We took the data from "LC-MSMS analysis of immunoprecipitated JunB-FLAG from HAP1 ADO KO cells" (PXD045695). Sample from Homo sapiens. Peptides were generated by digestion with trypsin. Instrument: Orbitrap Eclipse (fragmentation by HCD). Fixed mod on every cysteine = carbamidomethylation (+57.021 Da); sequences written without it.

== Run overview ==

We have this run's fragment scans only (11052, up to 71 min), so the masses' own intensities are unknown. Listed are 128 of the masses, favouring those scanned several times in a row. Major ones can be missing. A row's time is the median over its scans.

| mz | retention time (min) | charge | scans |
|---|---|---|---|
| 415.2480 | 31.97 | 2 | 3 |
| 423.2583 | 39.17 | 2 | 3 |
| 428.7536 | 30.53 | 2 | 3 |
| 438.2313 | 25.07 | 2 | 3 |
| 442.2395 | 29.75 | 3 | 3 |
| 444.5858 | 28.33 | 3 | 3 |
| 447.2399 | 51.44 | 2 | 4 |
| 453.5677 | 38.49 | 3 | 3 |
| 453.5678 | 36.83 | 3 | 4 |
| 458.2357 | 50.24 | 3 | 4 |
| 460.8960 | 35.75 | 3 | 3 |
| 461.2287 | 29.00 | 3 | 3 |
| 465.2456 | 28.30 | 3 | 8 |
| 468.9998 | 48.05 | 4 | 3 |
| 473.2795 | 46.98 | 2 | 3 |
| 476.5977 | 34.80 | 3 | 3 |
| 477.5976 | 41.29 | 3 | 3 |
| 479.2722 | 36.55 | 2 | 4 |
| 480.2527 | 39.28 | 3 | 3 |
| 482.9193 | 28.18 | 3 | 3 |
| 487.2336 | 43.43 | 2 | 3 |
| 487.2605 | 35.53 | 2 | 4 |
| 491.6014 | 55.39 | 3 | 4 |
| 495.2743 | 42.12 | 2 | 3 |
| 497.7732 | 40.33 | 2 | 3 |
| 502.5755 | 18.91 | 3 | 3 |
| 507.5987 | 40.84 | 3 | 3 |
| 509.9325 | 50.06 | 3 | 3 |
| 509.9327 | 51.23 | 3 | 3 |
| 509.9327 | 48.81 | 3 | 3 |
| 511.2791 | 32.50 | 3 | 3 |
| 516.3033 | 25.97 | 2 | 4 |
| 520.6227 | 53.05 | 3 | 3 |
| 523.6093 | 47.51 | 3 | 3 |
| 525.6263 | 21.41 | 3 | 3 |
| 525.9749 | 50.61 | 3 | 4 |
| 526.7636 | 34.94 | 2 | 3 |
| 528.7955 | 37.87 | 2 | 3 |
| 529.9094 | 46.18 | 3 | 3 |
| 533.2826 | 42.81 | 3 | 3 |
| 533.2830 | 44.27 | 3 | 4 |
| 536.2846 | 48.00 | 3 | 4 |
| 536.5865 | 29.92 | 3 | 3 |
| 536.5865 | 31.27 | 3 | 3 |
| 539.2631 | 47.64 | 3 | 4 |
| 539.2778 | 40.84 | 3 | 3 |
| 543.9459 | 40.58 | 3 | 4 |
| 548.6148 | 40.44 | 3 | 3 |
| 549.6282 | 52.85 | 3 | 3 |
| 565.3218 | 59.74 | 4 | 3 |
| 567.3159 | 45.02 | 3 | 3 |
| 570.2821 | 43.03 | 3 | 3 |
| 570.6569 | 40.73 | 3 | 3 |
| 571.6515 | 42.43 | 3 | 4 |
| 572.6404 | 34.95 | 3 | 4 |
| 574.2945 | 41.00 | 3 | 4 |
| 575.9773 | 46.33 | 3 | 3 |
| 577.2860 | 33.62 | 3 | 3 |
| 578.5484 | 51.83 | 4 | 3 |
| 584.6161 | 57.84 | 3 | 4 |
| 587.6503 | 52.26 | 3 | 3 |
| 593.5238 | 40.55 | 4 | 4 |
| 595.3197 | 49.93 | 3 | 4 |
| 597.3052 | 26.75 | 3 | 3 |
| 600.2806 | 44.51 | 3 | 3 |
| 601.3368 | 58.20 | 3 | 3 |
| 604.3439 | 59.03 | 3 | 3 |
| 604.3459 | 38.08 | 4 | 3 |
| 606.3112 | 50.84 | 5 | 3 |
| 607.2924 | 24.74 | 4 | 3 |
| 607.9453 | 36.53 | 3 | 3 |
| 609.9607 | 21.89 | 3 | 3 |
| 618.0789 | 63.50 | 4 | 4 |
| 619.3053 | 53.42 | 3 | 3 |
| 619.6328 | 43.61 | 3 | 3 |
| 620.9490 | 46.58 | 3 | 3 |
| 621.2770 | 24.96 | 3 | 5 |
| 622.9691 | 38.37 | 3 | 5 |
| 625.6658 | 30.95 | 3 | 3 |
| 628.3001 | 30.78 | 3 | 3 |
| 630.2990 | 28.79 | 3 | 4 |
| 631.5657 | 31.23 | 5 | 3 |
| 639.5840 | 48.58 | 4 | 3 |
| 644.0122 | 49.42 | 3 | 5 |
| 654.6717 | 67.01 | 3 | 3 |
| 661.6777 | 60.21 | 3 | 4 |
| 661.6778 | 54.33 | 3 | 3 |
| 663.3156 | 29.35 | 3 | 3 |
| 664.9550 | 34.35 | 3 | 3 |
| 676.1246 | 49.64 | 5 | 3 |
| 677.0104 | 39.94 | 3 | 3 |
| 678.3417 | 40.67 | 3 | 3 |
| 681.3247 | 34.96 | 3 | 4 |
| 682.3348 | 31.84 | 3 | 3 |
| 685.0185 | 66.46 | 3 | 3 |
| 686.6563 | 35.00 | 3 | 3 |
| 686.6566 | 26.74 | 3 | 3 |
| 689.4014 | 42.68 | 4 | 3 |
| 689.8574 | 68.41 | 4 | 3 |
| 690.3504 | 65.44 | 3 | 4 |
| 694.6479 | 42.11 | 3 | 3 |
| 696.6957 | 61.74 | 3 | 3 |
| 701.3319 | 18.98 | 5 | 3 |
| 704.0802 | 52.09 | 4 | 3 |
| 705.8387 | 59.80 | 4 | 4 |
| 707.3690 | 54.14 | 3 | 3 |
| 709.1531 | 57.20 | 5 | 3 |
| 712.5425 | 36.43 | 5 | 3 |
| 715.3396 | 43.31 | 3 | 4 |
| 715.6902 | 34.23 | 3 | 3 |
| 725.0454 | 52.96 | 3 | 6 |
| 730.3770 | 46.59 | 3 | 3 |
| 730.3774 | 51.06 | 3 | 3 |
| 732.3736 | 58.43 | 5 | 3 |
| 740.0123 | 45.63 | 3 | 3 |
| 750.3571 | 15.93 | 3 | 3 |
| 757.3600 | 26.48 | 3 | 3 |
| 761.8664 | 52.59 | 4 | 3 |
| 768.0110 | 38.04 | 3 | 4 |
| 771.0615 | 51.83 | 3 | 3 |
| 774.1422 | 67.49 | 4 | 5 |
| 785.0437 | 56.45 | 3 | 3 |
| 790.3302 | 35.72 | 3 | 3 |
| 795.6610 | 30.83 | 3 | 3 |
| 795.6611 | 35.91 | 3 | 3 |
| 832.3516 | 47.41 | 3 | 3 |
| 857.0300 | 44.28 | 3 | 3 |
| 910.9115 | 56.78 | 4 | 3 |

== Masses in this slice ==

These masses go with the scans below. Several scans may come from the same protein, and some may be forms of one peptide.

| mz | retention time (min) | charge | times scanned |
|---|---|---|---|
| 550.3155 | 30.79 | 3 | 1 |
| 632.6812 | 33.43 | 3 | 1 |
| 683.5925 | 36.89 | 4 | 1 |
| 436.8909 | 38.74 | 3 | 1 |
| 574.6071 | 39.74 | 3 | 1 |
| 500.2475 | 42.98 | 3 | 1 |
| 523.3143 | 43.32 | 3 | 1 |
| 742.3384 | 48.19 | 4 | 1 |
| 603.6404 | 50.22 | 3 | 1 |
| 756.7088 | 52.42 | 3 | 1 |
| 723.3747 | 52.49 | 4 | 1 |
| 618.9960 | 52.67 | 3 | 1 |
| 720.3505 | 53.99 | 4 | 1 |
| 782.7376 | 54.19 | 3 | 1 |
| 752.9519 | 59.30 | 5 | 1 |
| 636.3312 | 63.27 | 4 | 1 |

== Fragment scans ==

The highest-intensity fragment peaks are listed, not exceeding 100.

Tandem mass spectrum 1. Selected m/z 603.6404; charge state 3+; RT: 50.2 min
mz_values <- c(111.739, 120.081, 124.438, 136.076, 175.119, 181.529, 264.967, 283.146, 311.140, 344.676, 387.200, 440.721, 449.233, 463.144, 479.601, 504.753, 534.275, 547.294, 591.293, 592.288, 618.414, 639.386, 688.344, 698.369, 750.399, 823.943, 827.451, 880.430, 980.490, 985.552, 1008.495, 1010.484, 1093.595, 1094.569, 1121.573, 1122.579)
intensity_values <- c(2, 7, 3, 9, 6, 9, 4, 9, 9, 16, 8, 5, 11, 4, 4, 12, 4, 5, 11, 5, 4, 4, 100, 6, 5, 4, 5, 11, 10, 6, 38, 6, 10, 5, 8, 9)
Leading candidate: YFLREGNQIPGFPDR
Assignment confidence: 99%
Peak assignments: 175.119 [y1]; 387.200 [y3]; 534.275 [y4]; 591.293 [y5]; 688.344 [y6]; 344.676 [y6^2]; 311.140 [b2]; 880.430 [b7]; 440.721 [b7^2]; 1008.495 [b8]; 504.753 [b8^2]; 1121.573 [b9]; 283.146 [a2]; 120.081 [immonium F]; 136.076 [immonium Y]; 1122.579 [b9 13C]

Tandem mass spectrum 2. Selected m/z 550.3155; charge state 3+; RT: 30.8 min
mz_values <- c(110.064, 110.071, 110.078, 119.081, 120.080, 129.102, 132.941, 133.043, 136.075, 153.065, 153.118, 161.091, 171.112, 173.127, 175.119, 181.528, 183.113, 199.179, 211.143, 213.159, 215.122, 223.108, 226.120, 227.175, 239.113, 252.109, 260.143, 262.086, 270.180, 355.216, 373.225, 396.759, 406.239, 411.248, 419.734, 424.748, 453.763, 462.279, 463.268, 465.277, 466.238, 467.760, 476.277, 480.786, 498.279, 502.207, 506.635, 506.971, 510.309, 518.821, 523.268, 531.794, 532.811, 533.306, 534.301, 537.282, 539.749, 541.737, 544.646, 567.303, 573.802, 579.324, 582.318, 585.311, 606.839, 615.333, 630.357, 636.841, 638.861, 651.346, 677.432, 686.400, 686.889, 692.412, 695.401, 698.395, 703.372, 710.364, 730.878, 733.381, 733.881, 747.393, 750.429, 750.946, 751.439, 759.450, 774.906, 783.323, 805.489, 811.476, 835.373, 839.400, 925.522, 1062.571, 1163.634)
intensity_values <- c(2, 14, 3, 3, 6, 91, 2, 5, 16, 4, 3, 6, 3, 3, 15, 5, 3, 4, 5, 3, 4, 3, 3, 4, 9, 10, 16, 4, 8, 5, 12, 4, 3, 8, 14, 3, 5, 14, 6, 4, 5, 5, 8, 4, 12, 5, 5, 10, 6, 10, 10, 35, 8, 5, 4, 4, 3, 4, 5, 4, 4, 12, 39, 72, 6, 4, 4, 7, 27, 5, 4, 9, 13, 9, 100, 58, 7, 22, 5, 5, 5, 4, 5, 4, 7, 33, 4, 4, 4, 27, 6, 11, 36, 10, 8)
Leading candidate: MKLLTHNLLSSHVR
Assignment confidence: 99%
Peak assignments: 175.119 [y1]; 411.248 [y3]; 498.279 [y4]; 585.311 [y5]; 698.395 [y6]; 811.476 [y7]; 406.239 [y7^2]; 925.522 [y8]; 463.268 [y8^2]; 1062.571 [y9]; 531.794 [y9^2]; 1163.634 [y10]; 582.318 [y10^2]; 638.861 [y11^2]; 695.401 [y12^2]; 759.450 [y13^2]; 506.635 [y13^3]; 260.143 [b2]; 373.225 [b3]; 419.734 [b7^2]; 476.277 [b8^2]; 567.303 [y5-H2O]; 573.802 [y10-NH3^2]; 686.400 [y12-H2O^2]; 686.889 [y12-NH3^2]; 355.216 [b3-H2O]; 467.760 [b8-NH3^2]; 199.179 [int(LL-CO)]; 227.175 [int(LL)]; 239.113 [int(TH)]; 252.109 [int(HN)]; 466.238 [int(LTHN)]; 110.071 [immonium H]

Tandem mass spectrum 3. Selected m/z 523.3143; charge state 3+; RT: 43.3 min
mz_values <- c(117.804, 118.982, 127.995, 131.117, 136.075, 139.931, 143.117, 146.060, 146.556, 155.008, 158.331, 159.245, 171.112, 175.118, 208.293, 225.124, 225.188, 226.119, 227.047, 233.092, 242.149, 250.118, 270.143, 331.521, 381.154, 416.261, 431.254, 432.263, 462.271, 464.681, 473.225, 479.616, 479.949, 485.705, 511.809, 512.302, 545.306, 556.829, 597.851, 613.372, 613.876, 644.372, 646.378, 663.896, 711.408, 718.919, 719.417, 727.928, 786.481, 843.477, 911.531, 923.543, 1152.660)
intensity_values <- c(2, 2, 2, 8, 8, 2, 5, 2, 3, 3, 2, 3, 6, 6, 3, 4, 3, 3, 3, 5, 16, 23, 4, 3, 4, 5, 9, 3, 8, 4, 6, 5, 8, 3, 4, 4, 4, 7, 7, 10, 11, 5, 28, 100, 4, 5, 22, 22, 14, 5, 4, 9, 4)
Leading candidate: LQTLLRQAVELQR
Assignment confidence: 99%
Peak assignments: 175.118 [y1]; 416.261 [y3]; 545.306 [y4]; 644.372 [y5]; 843.477 [y7]; 556.829 [y9^2]; 613.372 [y10^2]; 663.896 [y11^2]; 727.928 [y12^2]; 242.149 [b2]; 1152.660 [b10]; 718.919 [y12-H2O^2]; 719.417 [y12-NH3^2]; 225.124 [b2-NH3]; 143.117 [int(AV-CO)]; 171.112 [int(AV)]; 613.876 [y10^2 13C]

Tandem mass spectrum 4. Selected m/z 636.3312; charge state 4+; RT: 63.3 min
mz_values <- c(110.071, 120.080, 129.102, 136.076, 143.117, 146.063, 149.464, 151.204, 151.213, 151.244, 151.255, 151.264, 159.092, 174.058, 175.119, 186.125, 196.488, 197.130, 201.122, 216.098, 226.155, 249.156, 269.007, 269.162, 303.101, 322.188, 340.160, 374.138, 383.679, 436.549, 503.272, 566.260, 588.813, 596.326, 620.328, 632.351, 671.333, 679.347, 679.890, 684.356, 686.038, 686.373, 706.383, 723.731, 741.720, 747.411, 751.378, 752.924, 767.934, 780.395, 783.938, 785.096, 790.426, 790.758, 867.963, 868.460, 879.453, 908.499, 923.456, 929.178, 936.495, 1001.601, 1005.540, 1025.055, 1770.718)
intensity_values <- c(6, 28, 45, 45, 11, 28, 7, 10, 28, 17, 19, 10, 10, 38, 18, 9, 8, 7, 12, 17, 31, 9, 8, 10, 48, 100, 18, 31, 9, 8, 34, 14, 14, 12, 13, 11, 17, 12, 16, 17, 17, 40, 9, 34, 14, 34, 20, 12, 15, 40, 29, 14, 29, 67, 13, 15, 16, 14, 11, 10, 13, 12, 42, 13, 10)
Leading candidate: [Acetyl]-MEALGKLKQFDAYPKTLEDFR
Assignment confidence: 99%
Peak assignments: 175.119 [y1]; 322.188 [y2]; 566.260 [y4]; 679.347 [y5]; 780.395 [y6]; 908.499 [y7]; 1005.540 [y8]; 503.272 [y8^2]; 620.328 [y10^2]; 751.378 [y12^2]; 879.453 [y14^2]; 686.038 [y17^3]; 723.731 [y18^3]; 747.411 [y19^3]; 790.426 [y20^3]; 174.058 [b1]; 303.101 [b2]; 374.138 [b3]; 146.063 [a1]; 186.125 [int(GK)]; 226.155 [int(PK)]; 684.356 [int(PKTLED)]; 120.080 [immonium F]; 136.076 [immonium Y]; 686.373 [y17^3 13C]; 790.758 [y20^3 13C]

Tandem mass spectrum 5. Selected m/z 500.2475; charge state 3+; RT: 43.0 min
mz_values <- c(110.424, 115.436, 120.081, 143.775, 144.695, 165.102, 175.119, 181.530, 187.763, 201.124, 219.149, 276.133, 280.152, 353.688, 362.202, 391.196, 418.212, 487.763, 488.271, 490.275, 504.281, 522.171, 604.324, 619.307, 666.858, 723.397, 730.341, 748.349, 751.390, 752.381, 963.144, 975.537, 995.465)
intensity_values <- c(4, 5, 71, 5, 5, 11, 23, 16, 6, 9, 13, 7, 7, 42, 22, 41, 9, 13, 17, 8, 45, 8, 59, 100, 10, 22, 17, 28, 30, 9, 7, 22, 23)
Leading candidate: IRGYNFEDLTDR
Assignment confidence: 99%
Peak assignments: 175.119 [y1]; 391.196 [y3]; 504.281 [y4]; 619.307 [y5]; 748.349 [y6]; 490.275 [b4]; 604.324 [b5]; 751.390 [b6]; 995.465 [b8]; 730.341 [y6-H2O]; 723.397 [a6]; 120.081 [immonium F]

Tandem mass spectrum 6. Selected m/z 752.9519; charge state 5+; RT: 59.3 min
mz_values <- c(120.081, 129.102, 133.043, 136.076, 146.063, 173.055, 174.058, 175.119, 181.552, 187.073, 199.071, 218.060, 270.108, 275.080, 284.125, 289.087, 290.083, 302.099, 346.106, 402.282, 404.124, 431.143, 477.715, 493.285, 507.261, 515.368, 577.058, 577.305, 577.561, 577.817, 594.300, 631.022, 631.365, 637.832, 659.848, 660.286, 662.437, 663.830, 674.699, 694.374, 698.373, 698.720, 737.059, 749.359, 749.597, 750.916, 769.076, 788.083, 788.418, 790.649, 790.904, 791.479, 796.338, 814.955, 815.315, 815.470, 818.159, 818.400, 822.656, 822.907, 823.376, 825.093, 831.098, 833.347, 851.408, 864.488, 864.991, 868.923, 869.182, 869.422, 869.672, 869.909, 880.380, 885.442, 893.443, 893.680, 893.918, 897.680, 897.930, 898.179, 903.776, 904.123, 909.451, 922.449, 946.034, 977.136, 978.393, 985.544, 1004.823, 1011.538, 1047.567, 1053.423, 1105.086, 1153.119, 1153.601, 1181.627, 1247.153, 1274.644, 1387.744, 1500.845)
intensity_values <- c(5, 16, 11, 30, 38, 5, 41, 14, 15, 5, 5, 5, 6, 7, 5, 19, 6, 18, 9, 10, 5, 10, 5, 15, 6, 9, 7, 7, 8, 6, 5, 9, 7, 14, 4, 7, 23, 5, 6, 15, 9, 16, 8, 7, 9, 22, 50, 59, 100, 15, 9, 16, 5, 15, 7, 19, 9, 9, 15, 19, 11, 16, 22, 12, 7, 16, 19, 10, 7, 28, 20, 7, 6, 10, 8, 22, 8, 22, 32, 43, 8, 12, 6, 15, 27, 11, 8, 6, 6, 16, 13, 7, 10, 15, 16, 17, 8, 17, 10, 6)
Leading candidate: [Acetyl]-MDGEEKTYGGCEGPDAMYVKLISSDGHEFIVKR
Assignment confidence: 99%
Peak assignments: 175.119 [y1]; 402.282 [y3]; 515.368 [y4]; 662.437 [y5]; 791.479 [y6]; 985.544 [y8]; 493.285 [y8^2]; 594.300 [y10^2]; 1274.644 [y11]; 637.832 [y11^2]; 1387.744 [y12]; 694.374 [y12^2]; 1500.845 [y13]; 750.916 [y13^2]; 814.955 [y14^2]; 864.488 [y15^2]; 946.034 [y16^2]; 631.022 [y16^3]; 1011.538 [y17^2]; 674.699 [y17^3]; 698.373 [y18^3]; 1153.119 [y20^2]; 769.076 [y20^3]; 1181.627 [y21^2]; 788.083 [y21^3]; 831.098 [y22^3]; 922.449 [y25^3]; 174.058 [b1]; 289.087 [b2]; 346.106 [b3]; 833.347 [b7]; 1053.423 [b9]; 815.315 [b7-H2O]; 978.393 [b8-H2O]; 146.063 [a1]; 749.359 [precursor-H2O^5]; 173.055 [int(DG)]; 187.073 [int(GE)]; 218.060 [int(GC)]; 270.108 [int(GPD)]; 275.080 [int(GGC)]; 284.125 [int(EGP)]; 290.083 [int(CE)]; 302.099 [int(DGE)]; 404.124 [int(GGCE)]; 431.143 [int(DGEE)]; 120.081 [immonium F]; 133.043 [immonium C(cam)]; 136.076 [immonium Y]; 788.418 [y21^3 13C]; 864.991 [y15^2 13C]

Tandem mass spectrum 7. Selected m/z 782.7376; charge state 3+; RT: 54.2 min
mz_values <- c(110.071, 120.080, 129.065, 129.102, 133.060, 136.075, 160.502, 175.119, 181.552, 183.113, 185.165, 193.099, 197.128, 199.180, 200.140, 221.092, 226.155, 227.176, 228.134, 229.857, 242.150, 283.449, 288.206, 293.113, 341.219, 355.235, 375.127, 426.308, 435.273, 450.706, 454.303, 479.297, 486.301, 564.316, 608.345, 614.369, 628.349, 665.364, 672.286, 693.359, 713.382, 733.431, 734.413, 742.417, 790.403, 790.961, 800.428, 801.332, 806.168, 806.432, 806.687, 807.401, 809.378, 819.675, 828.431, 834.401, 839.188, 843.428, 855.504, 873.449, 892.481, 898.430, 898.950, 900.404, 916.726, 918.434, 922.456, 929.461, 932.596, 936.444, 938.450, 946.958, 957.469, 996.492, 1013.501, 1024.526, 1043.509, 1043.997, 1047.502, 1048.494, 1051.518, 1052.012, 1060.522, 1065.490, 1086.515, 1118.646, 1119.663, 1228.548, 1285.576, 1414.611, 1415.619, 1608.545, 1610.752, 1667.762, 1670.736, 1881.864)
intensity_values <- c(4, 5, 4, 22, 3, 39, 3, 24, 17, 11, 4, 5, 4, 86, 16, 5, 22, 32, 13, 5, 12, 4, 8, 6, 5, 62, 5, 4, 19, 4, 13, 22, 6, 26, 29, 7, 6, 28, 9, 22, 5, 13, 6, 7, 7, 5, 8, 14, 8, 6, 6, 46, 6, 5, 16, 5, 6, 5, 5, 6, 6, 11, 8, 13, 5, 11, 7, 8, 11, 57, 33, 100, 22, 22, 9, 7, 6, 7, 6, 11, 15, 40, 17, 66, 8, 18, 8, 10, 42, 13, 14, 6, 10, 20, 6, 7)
Leading candidate: LIQVPKGPVEGYEENEEFLR
Assignment confidence: 99%
Peak assignments: 175.119 [y1]; 288.206 [y2]; 435.273 [y3]; 564.316 [y4]; 693.359 [y5]; 807.401 [y6]; 936.444 [y7]; 1065.490 [y8]; 1228.548 [y9]; 1285.576 [y10]; 1414.611 [y11]; 1610.752 [y13]; 1667.762 [y14]; 898.430 [y15^2]; 946.958 [y16^2]; 996.492 [y17^2]; 1060.522 [y18^2]; 227.176 [b2]; 355.235 [b3]; 454.303 [b4]; 932.596 [b9]; 918.434 [y7-H2O]; 938.450 [y16-NH3^2]; 1051.518 [y18-H2O^2]; 1052.012 [y18-NH3^2]; 199.180 [a2]; 426.308 [a4]; 193.099 [int(GY-CO)]; 197.128 [int(VP)]; 200.140 [int(QV-CO)]; 221.092 [int(GY)]; 226.155 [int(PK)]; 228.134 [int(QV)]; 242.150 [int(IQ)]; 293.113 [int(YE)]; 341.219 [int(IQV)]; 479.297 [int(PKGPV)]; 608.345 [int(PKGPVE)]; 120.080 [immonium F]; 136.075 [immonium Y]; 1415.619 [y11 13C]

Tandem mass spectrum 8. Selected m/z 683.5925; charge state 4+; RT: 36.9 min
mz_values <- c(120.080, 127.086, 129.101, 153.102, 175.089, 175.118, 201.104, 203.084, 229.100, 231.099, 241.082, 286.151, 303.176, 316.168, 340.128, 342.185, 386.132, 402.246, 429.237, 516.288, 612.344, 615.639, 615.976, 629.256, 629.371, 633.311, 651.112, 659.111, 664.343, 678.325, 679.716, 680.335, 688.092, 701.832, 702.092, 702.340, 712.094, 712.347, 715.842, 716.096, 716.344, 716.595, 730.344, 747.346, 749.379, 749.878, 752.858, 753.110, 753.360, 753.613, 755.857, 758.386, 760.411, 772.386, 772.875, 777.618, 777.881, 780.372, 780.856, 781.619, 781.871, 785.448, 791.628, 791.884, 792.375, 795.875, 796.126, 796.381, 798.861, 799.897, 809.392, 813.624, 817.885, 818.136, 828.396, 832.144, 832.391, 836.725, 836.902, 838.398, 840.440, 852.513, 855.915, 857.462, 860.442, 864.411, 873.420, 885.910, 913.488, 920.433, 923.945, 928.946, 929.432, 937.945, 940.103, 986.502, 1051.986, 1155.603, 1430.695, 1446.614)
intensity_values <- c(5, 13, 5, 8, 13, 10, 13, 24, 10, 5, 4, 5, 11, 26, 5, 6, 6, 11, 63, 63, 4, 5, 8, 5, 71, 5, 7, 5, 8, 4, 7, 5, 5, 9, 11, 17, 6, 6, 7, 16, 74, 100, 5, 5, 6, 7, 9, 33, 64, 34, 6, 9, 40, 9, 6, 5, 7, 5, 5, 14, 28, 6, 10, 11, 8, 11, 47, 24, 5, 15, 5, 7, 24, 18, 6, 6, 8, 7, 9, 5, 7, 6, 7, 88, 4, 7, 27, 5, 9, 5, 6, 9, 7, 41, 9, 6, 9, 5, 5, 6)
Leading candidate: AMIIAERQKNGDTSTEEPMLNVQR
Assignment confidence: 99%
Peak assignments: 175.118 [y1]; 303.176 [y2]; 402.246 [y3]; 516.288 [y4]; 629.371 [y5]; 760.411 [y6]; 857.462 [y7]; 429.237 [y7^2]; 986.502 [y8]; 203.084 [b2]; 316.168 [b3]; 913.488 [b8]; 664.343 [b12^2]; 758.386 [b14^2]; 873.420 [b16^2]; 937.945 [b17^2]; 1051.986 [b19^2]; 286.151 [y2-NH3]; 612.344 [y5-NH3]; 840.440 [y7-NH3]; 749.379 [b14-H2O^2]; 799.897 [b15-H2O^2]; 864.411 [b16-H2O^2]; 928.946 [b17-H2O^2]; 929.432 [b17-NH3^2]; 175.089 [a2]; 201.104 [int(PM-CO)]; 229.100 [int(PM)]; 231.099 [int(TE)]; 342.185 [int(PML)]; 749.878 [b14-H2O^2 13C]

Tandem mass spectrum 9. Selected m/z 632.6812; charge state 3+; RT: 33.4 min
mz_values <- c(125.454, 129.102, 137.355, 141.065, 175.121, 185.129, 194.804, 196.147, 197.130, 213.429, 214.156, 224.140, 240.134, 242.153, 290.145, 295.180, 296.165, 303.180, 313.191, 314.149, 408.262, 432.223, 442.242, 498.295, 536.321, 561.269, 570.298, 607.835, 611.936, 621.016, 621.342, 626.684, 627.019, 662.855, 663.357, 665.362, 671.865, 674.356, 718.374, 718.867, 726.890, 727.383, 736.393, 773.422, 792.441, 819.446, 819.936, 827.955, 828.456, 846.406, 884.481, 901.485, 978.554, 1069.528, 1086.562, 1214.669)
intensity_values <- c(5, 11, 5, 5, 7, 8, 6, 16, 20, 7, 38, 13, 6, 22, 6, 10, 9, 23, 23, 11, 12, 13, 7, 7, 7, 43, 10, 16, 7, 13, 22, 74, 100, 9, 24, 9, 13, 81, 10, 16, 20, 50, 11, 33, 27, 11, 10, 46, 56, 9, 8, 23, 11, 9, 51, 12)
Leading candidate: QLALQQKGQQVIEEQR
Assignment confidence: 99%
Peak assignments: 175.121 [y1]; 303.180 [y2]; 432.223 [y3]; 561.269 [y4]; 674.356 [y5]; 773.422 [y6]; 901.485 [y7]; 1086.562 [y9]; 1214.669 [y10]; 607.835 [y10^2]; 671.865 [y11^2]; 792.441 [y13^2]; 827.955 [y14^2]; 242.153 [b2]; 313.191 [b3]; 498.295 [b9^2]; 442.242 [y7-H2O^2]; 1069.528 [y9-NH3]; 662.855 [y11-H2O^2]; 663.357 [y11-NH3^2]; 726.890 [y12-H2O^2]; 727.383 [y12-NH3^2]; 819.446 [y14-NH3^2]; 224.140 [b2-H2O]; 295.180 [b3-H2O]; 296.165 [b3-NH3]; 408.262 [b4-H2O]; 536.321 [b5-H2O]; 665.362 [b6-NH3]; 978.554 [b9-NH3]; 214.156 [a2]; 626.684 [precursor-H2O^3]; 627.019 [precursor-NH3^3]; 185.129 [int(LA)]; 314.149 [int(GQQ)]; 828.456 [y14^2 13C]

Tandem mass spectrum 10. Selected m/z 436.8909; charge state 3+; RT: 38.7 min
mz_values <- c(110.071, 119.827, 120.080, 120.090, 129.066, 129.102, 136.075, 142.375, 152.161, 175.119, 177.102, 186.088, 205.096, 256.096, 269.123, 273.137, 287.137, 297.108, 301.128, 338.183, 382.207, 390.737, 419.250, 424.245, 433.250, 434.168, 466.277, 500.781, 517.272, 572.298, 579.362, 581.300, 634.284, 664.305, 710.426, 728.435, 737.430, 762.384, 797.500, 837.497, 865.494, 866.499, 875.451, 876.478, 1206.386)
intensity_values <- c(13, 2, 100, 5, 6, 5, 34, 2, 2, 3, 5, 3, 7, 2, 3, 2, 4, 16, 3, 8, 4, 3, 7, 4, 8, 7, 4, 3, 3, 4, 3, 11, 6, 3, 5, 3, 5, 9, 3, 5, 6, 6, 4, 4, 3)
Leading candidate: FGAGTLKSLHYD
Assignment confidence: 99%
Peak assignments: 297.108 [y2]; 434.168 [y3]; 634.284 [y5]; 762.384 [y6]; 875.451 [y7]; 517.272 [y9^2]; 581.300 [y11^2]; 205.096 [b2]; 572.298 [y11-H2O^2]; 177.102 [a2]; 129.066 [int(GA)]; 186.088 [int(GAG)]; 273.137 [int(HY-CO)]; 287.137 [int(GAGT)]; 301.128 [int(HY)]; 338.183 [int(SLH)]; 466.277 [int(KSLH)]; 110.071 [immonium H]; 120.080 [immonium F]; 136.075 [immonium Y]

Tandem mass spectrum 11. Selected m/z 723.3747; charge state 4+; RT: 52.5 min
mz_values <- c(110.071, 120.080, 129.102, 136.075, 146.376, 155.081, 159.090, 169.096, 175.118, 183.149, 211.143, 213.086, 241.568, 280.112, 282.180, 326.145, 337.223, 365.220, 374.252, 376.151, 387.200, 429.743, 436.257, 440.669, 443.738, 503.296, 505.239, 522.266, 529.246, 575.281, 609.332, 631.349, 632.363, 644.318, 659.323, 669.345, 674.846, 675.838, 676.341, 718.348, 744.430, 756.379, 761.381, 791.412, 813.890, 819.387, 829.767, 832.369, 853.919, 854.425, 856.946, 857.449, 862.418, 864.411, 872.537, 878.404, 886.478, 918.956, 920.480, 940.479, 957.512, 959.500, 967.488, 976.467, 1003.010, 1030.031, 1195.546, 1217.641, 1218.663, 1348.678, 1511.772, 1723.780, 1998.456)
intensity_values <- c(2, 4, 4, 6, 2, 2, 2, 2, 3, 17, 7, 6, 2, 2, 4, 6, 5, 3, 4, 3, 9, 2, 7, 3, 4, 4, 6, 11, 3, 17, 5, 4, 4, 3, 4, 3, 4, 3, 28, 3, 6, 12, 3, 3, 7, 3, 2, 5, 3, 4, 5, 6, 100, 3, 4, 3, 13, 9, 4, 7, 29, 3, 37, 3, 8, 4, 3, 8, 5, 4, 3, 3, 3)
Leading candidate: GPGNPVPGPLAPLPDYMSEEKLQEKAR
Assignment confidence: 98%
Peak assignments: 175.118 [y1]; 374.252 [y3]; 503.296 [y4]; 631.349 [y5]; 744.430 [y6]; 872.537 [y7]; 1217.641 [y10]; 609.332 [y10^2]; 1348.678 [y11]; 674.846 [y11^2]; 1511.772 [y12]; 756.379 [y12^2]; 813.890 [y13^2]; 862.418 [y14^2]; 575.281 [y14^3]; 918.956 [y15^2]; 967.488 [y16^2]; 1003.010 [y17^2]; 155.081 [b2]; 326.145 [b4]; 522.266 [b6]; 676.341 [b8]; 886.478 [b10]; 957.512 [b11]; 853.919 [y14-NH3^2]; 505.239 [b6-NH3]; 659.323 [b8-NH3]; 940.479 [b11-NH3]; 169.096 [int(AP)]; 183.149 [int(PL-CO)]; 211.143 [int(PL)]; 213.086 [int(PD)]; 282.180 [int(PLA)]; 365.220 [int(PGPL)]; 376.151 [int(PDY)]; 436.257 [int(PGPLA)]; 136.075 [immonium Y]; 854.425 [y14-NH3^2 13C]

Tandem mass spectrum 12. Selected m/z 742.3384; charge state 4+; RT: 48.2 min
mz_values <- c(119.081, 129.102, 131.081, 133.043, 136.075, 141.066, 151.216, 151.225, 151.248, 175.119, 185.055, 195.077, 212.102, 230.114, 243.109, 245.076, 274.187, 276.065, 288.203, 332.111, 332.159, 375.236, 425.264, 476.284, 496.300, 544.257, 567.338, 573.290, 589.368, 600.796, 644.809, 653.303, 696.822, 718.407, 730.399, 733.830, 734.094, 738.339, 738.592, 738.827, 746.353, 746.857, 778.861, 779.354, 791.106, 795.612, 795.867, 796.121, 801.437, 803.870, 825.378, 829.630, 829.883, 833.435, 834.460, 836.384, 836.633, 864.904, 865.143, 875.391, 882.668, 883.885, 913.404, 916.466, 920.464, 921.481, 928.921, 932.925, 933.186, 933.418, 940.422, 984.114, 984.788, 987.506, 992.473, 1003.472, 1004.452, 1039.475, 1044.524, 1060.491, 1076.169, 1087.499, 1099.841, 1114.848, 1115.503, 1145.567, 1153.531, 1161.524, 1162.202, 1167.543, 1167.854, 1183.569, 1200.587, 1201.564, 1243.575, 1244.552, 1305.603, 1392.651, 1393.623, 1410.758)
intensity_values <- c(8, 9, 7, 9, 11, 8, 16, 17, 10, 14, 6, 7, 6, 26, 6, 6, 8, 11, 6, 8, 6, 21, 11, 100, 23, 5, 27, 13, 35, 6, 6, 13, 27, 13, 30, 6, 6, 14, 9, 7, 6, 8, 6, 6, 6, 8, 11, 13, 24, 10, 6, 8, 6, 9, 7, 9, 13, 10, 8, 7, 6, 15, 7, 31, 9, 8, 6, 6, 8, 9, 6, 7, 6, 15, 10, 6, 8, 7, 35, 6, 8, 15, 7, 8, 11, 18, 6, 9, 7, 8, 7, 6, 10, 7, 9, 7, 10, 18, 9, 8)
Leading candidate: GTQNQLRCELCDVSCTGADAYAAHIR
Assignment confidence: 99%
Peak assignments: 175.119 [y1]; 288.203 [y2]; 425.264 [y3]; 496.300 [y4]; 567.338 [y5]; 730.399 [y6]; 801.437 [y7]; 916.466 [y8]; 987.506 [y9]; 1044.524 [y10]; 1145.567 [y11]; 573.290 [y11^2]; 1305.603 [y12]; 653.303 [y12^2]; 1392.651 [y13]; 696.822 [y13^2]; 746.353 [y14^2]; 803.870 [y15^2]; 883.885 [y16^2]; 940.422 [y17^2]; 1087.499 [b9]; 544.257 [b9^2]; 1200.587 [b10]; 600.796 [b10^2]; 141.066 [b2-H2O]; 1183.569 [b10-NH3]; 778.861 [b13-H2O^2]; 779.354 [b13-NH3^2]; 131.081 [a2]; 212.102 [int(TGA-H2O)]; 230.114 [int(TGA)]; 133.043 [immonium C(cam)]; 136.075 [immonium Y]; 746.857 [y14^2 13C]

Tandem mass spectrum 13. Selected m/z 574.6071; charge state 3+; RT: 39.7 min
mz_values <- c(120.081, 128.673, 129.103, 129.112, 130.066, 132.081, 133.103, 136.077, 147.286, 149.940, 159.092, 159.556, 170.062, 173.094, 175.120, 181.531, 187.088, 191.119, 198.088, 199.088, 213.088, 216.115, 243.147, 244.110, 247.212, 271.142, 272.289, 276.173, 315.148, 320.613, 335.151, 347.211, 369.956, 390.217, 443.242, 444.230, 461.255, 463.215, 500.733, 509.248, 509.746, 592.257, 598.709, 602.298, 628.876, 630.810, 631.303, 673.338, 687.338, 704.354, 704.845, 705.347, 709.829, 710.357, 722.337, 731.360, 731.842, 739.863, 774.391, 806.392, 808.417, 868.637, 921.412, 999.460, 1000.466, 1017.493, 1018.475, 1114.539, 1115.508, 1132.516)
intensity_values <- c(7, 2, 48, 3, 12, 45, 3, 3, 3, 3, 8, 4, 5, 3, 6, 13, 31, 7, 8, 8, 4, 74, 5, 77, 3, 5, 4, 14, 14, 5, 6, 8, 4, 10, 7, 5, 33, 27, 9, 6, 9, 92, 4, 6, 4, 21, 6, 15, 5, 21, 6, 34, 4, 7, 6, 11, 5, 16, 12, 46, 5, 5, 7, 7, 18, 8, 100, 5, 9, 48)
Leading candidate: GWAFKNPDTIEQCR
Assignment confidence: 99%
Peak assignments: 175.120 [y1]; 335.151 [y2]; 463.215 [y3]; 592.257 [y4]; 705.347 [y5]; 806.392 [y6]; 921.412 [y7]; 1018.475 [y8]; 509.746 [y8^2]; 1132.516 [y9]; 630.810 [y10^2]; 739.863 [y12^2]; 244.110 [b2]; 315.148 [b3]; 704.354 [b6]; 1017.493 [b9]; 509.248 [b9^2]; 731.360 [y12-NH3^2]; 687.338 [b6-NH3]; 1000.466 [b9-NH3]; 500.733 [b9-NH3^2]; 216.115 [a2]; 213.088 [int(PD)]; 243.147 [int(KN)]; 276.173 [int(FK)]; 347.211 [int(AFK)]; 390.217 [int(FKN)]; 461.255 [int(AFKN)]; 120.081 [immonium F]; 159.092 [immonium W]

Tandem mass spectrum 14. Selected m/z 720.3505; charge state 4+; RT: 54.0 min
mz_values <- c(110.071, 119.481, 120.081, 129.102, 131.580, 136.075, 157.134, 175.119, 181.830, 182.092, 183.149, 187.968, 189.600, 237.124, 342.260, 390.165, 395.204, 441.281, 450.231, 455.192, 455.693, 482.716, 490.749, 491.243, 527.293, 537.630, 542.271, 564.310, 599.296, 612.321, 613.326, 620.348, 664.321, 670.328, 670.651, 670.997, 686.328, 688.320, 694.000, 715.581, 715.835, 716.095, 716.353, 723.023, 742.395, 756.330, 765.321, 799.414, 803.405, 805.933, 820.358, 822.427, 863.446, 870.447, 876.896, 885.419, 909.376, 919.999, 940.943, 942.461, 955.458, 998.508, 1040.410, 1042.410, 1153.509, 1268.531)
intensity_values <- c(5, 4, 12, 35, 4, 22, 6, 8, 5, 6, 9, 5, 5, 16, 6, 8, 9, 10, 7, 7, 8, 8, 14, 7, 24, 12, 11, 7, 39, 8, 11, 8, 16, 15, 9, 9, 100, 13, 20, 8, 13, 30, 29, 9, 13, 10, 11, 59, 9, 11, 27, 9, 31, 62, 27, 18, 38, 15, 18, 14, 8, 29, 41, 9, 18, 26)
Leading candidate: TYDRDNSGMIDKNELKQALSGFGYR
Assignment confidence: 99%
Peak assignments: 175.119 [y1]; 395.204 [y3]; 542.271 [y4]; 599.296 [y5]; 686.328 [y6]; 799.414 [y7]; 870.447 [y8]; 998.508 [y9]; 620.348 [y11^2]; 805.933 [y14^2]; 537.630 [y14^3]; 863.446 [y15^2]; 919.999 [y16^2]; 765.321 [b6]; 909.376 [b8]; 455.192 [b8^2]; 1040.410 [b9]; 1153.509 [b10]; 1268.531 [b11]; 820.358 [b14^2]; 876.896 [b15^2]; 940.943 [b16^2]; 670.328 [b17^3]; 694.000 [b18^3]; 490.749 [y9-H2O^2]; 491.243 [y9-NH3^2]; 237.124 [a2]; 715.835 [precursor-H2O^4]; 716.095 [precursor-NH3^4]; 441.281 [int(LKQA)]; 120.081 [immonium F]; 136.075 [immonium Y]

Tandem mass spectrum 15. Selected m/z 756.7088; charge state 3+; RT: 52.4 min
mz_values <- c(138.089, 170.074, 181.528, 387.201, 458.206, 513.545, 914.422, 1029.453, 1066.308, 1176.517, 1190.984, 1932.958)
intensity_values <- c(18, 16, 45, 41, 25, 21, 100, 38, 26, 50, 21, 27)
Leading candidate: HELGKVEVTVFDPDSLDPDR
Assignment confidence: 60%
Not ruled out: something else - 40%
Peak assignments: 387.201 [y3]; 914.422 [y8]; 1029.453 [y9]; 1176.517 [y10]

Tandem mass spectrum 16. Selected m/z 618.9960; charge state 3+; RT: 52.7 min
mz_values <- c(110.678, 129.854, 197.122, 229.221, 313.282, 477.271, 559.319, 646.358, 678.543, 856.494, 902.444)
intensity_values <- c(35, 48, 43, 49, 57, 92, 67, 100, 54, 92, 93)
Leading candidate: GLDSMRELPPLSPSLSR
Assignment confidence: 90%
Peak assignments: 559.319 [y5]; 646.358 [y6]; 856.494 [y8]; 477.271 [y9^2]; 902.444 [b8]

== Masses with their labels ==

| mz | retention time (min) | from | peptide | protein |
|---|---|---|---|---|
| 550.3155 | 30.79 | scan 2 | MKLLTHNLLSSHVR | TRMT112 |
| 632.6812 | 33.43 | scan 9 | QLALQQKGQQVIEEQR | PHLDB1 |
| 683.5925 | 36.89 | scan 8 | AMIIAERQKNGDTSTEEPMLNVQR | MRPS34 |
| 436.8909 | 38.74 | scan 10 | FGAGTLKSLHYD | RABL3 |
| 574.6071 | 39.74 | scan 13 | GWAFKNPDTIEQCR | ERGIC3 |
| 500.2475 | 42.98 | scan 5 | IRGYNFEDLTDR | WDR26 |
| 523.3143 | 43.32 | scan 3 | LQTLLRQAVELQR | WDR26 |
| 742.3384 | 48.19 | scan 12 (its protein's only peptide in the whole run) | GTQNQLRCELCDVSCTGADAYAAHIR | ZFR (rests on one peptide) |
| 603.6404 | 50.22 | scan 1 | YFLREGNQIPGFPDR | RABL3 |
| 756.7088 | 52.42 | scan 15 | HELGKVEVTVFDPDSLDPDR (uncertain) | ERGIC3, if the peptide is right |
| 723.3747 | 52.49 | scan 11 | GPGNPVPGPLAPLPDYMSEEKLQEKAR | PRPF8 |
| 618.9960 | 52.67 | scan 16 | GLDSMRELPPLSPSLSR | PHLDB1 |
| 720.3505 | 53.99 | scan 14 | TYDRDNSGMIDKNELKQALSGFGYR | PDCD6 |
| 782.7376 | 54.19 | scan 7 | LIQVPKGPVEGYEENEEFLR | TRMT112 |
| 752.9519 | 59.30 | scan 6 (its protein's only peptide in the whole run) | [Acetyl]-MDGEEKTYGGCEGPDAMYVKLISSDGHEFIVKR | ELOC (rests on one peptide) |
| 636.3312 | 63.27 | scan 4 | [Acetyl]-MEALGKLKQFDAYPKTLEDFR | ERGIC3 |

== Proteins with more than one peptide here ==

- Scans 1 and 10: 2 peptides of Rab-like protein 3 (RABL3, Q5HYI8). These scans cover residues 208-222 and 225-236 of its 236 residues.
- Scans 2 and 7: 2 peptides of Multifunctional methyltransferase subunit TRM112-like protein (TRMT112, Q9UI30). These scans cover residues 1-14 and 63-82 of its 125 residues.
- Scans 3 and 5: 2 peptides of WD repeat-containing protein 26 (WDR26, Q9H7D7). These scans cover residues 301-313 and 509-520 of its 661 residues.
- Scans 4 and 13: 2 peptides of Endoplasmic reticulum-Golgi intermediate compartment protein 3 (ERGIC3, Q9Y282). These scans cover residues 1-21 and 170-183 of its 383 residues. Scan 15 may belong here too.
- Scans 9 and 16: 2 peptides of Pleckstrin homology-like domain family B member 1 (PHLDB1, Q86UU1). These scans cover residues 450-466 and 1034-1049 of its 1377 residues.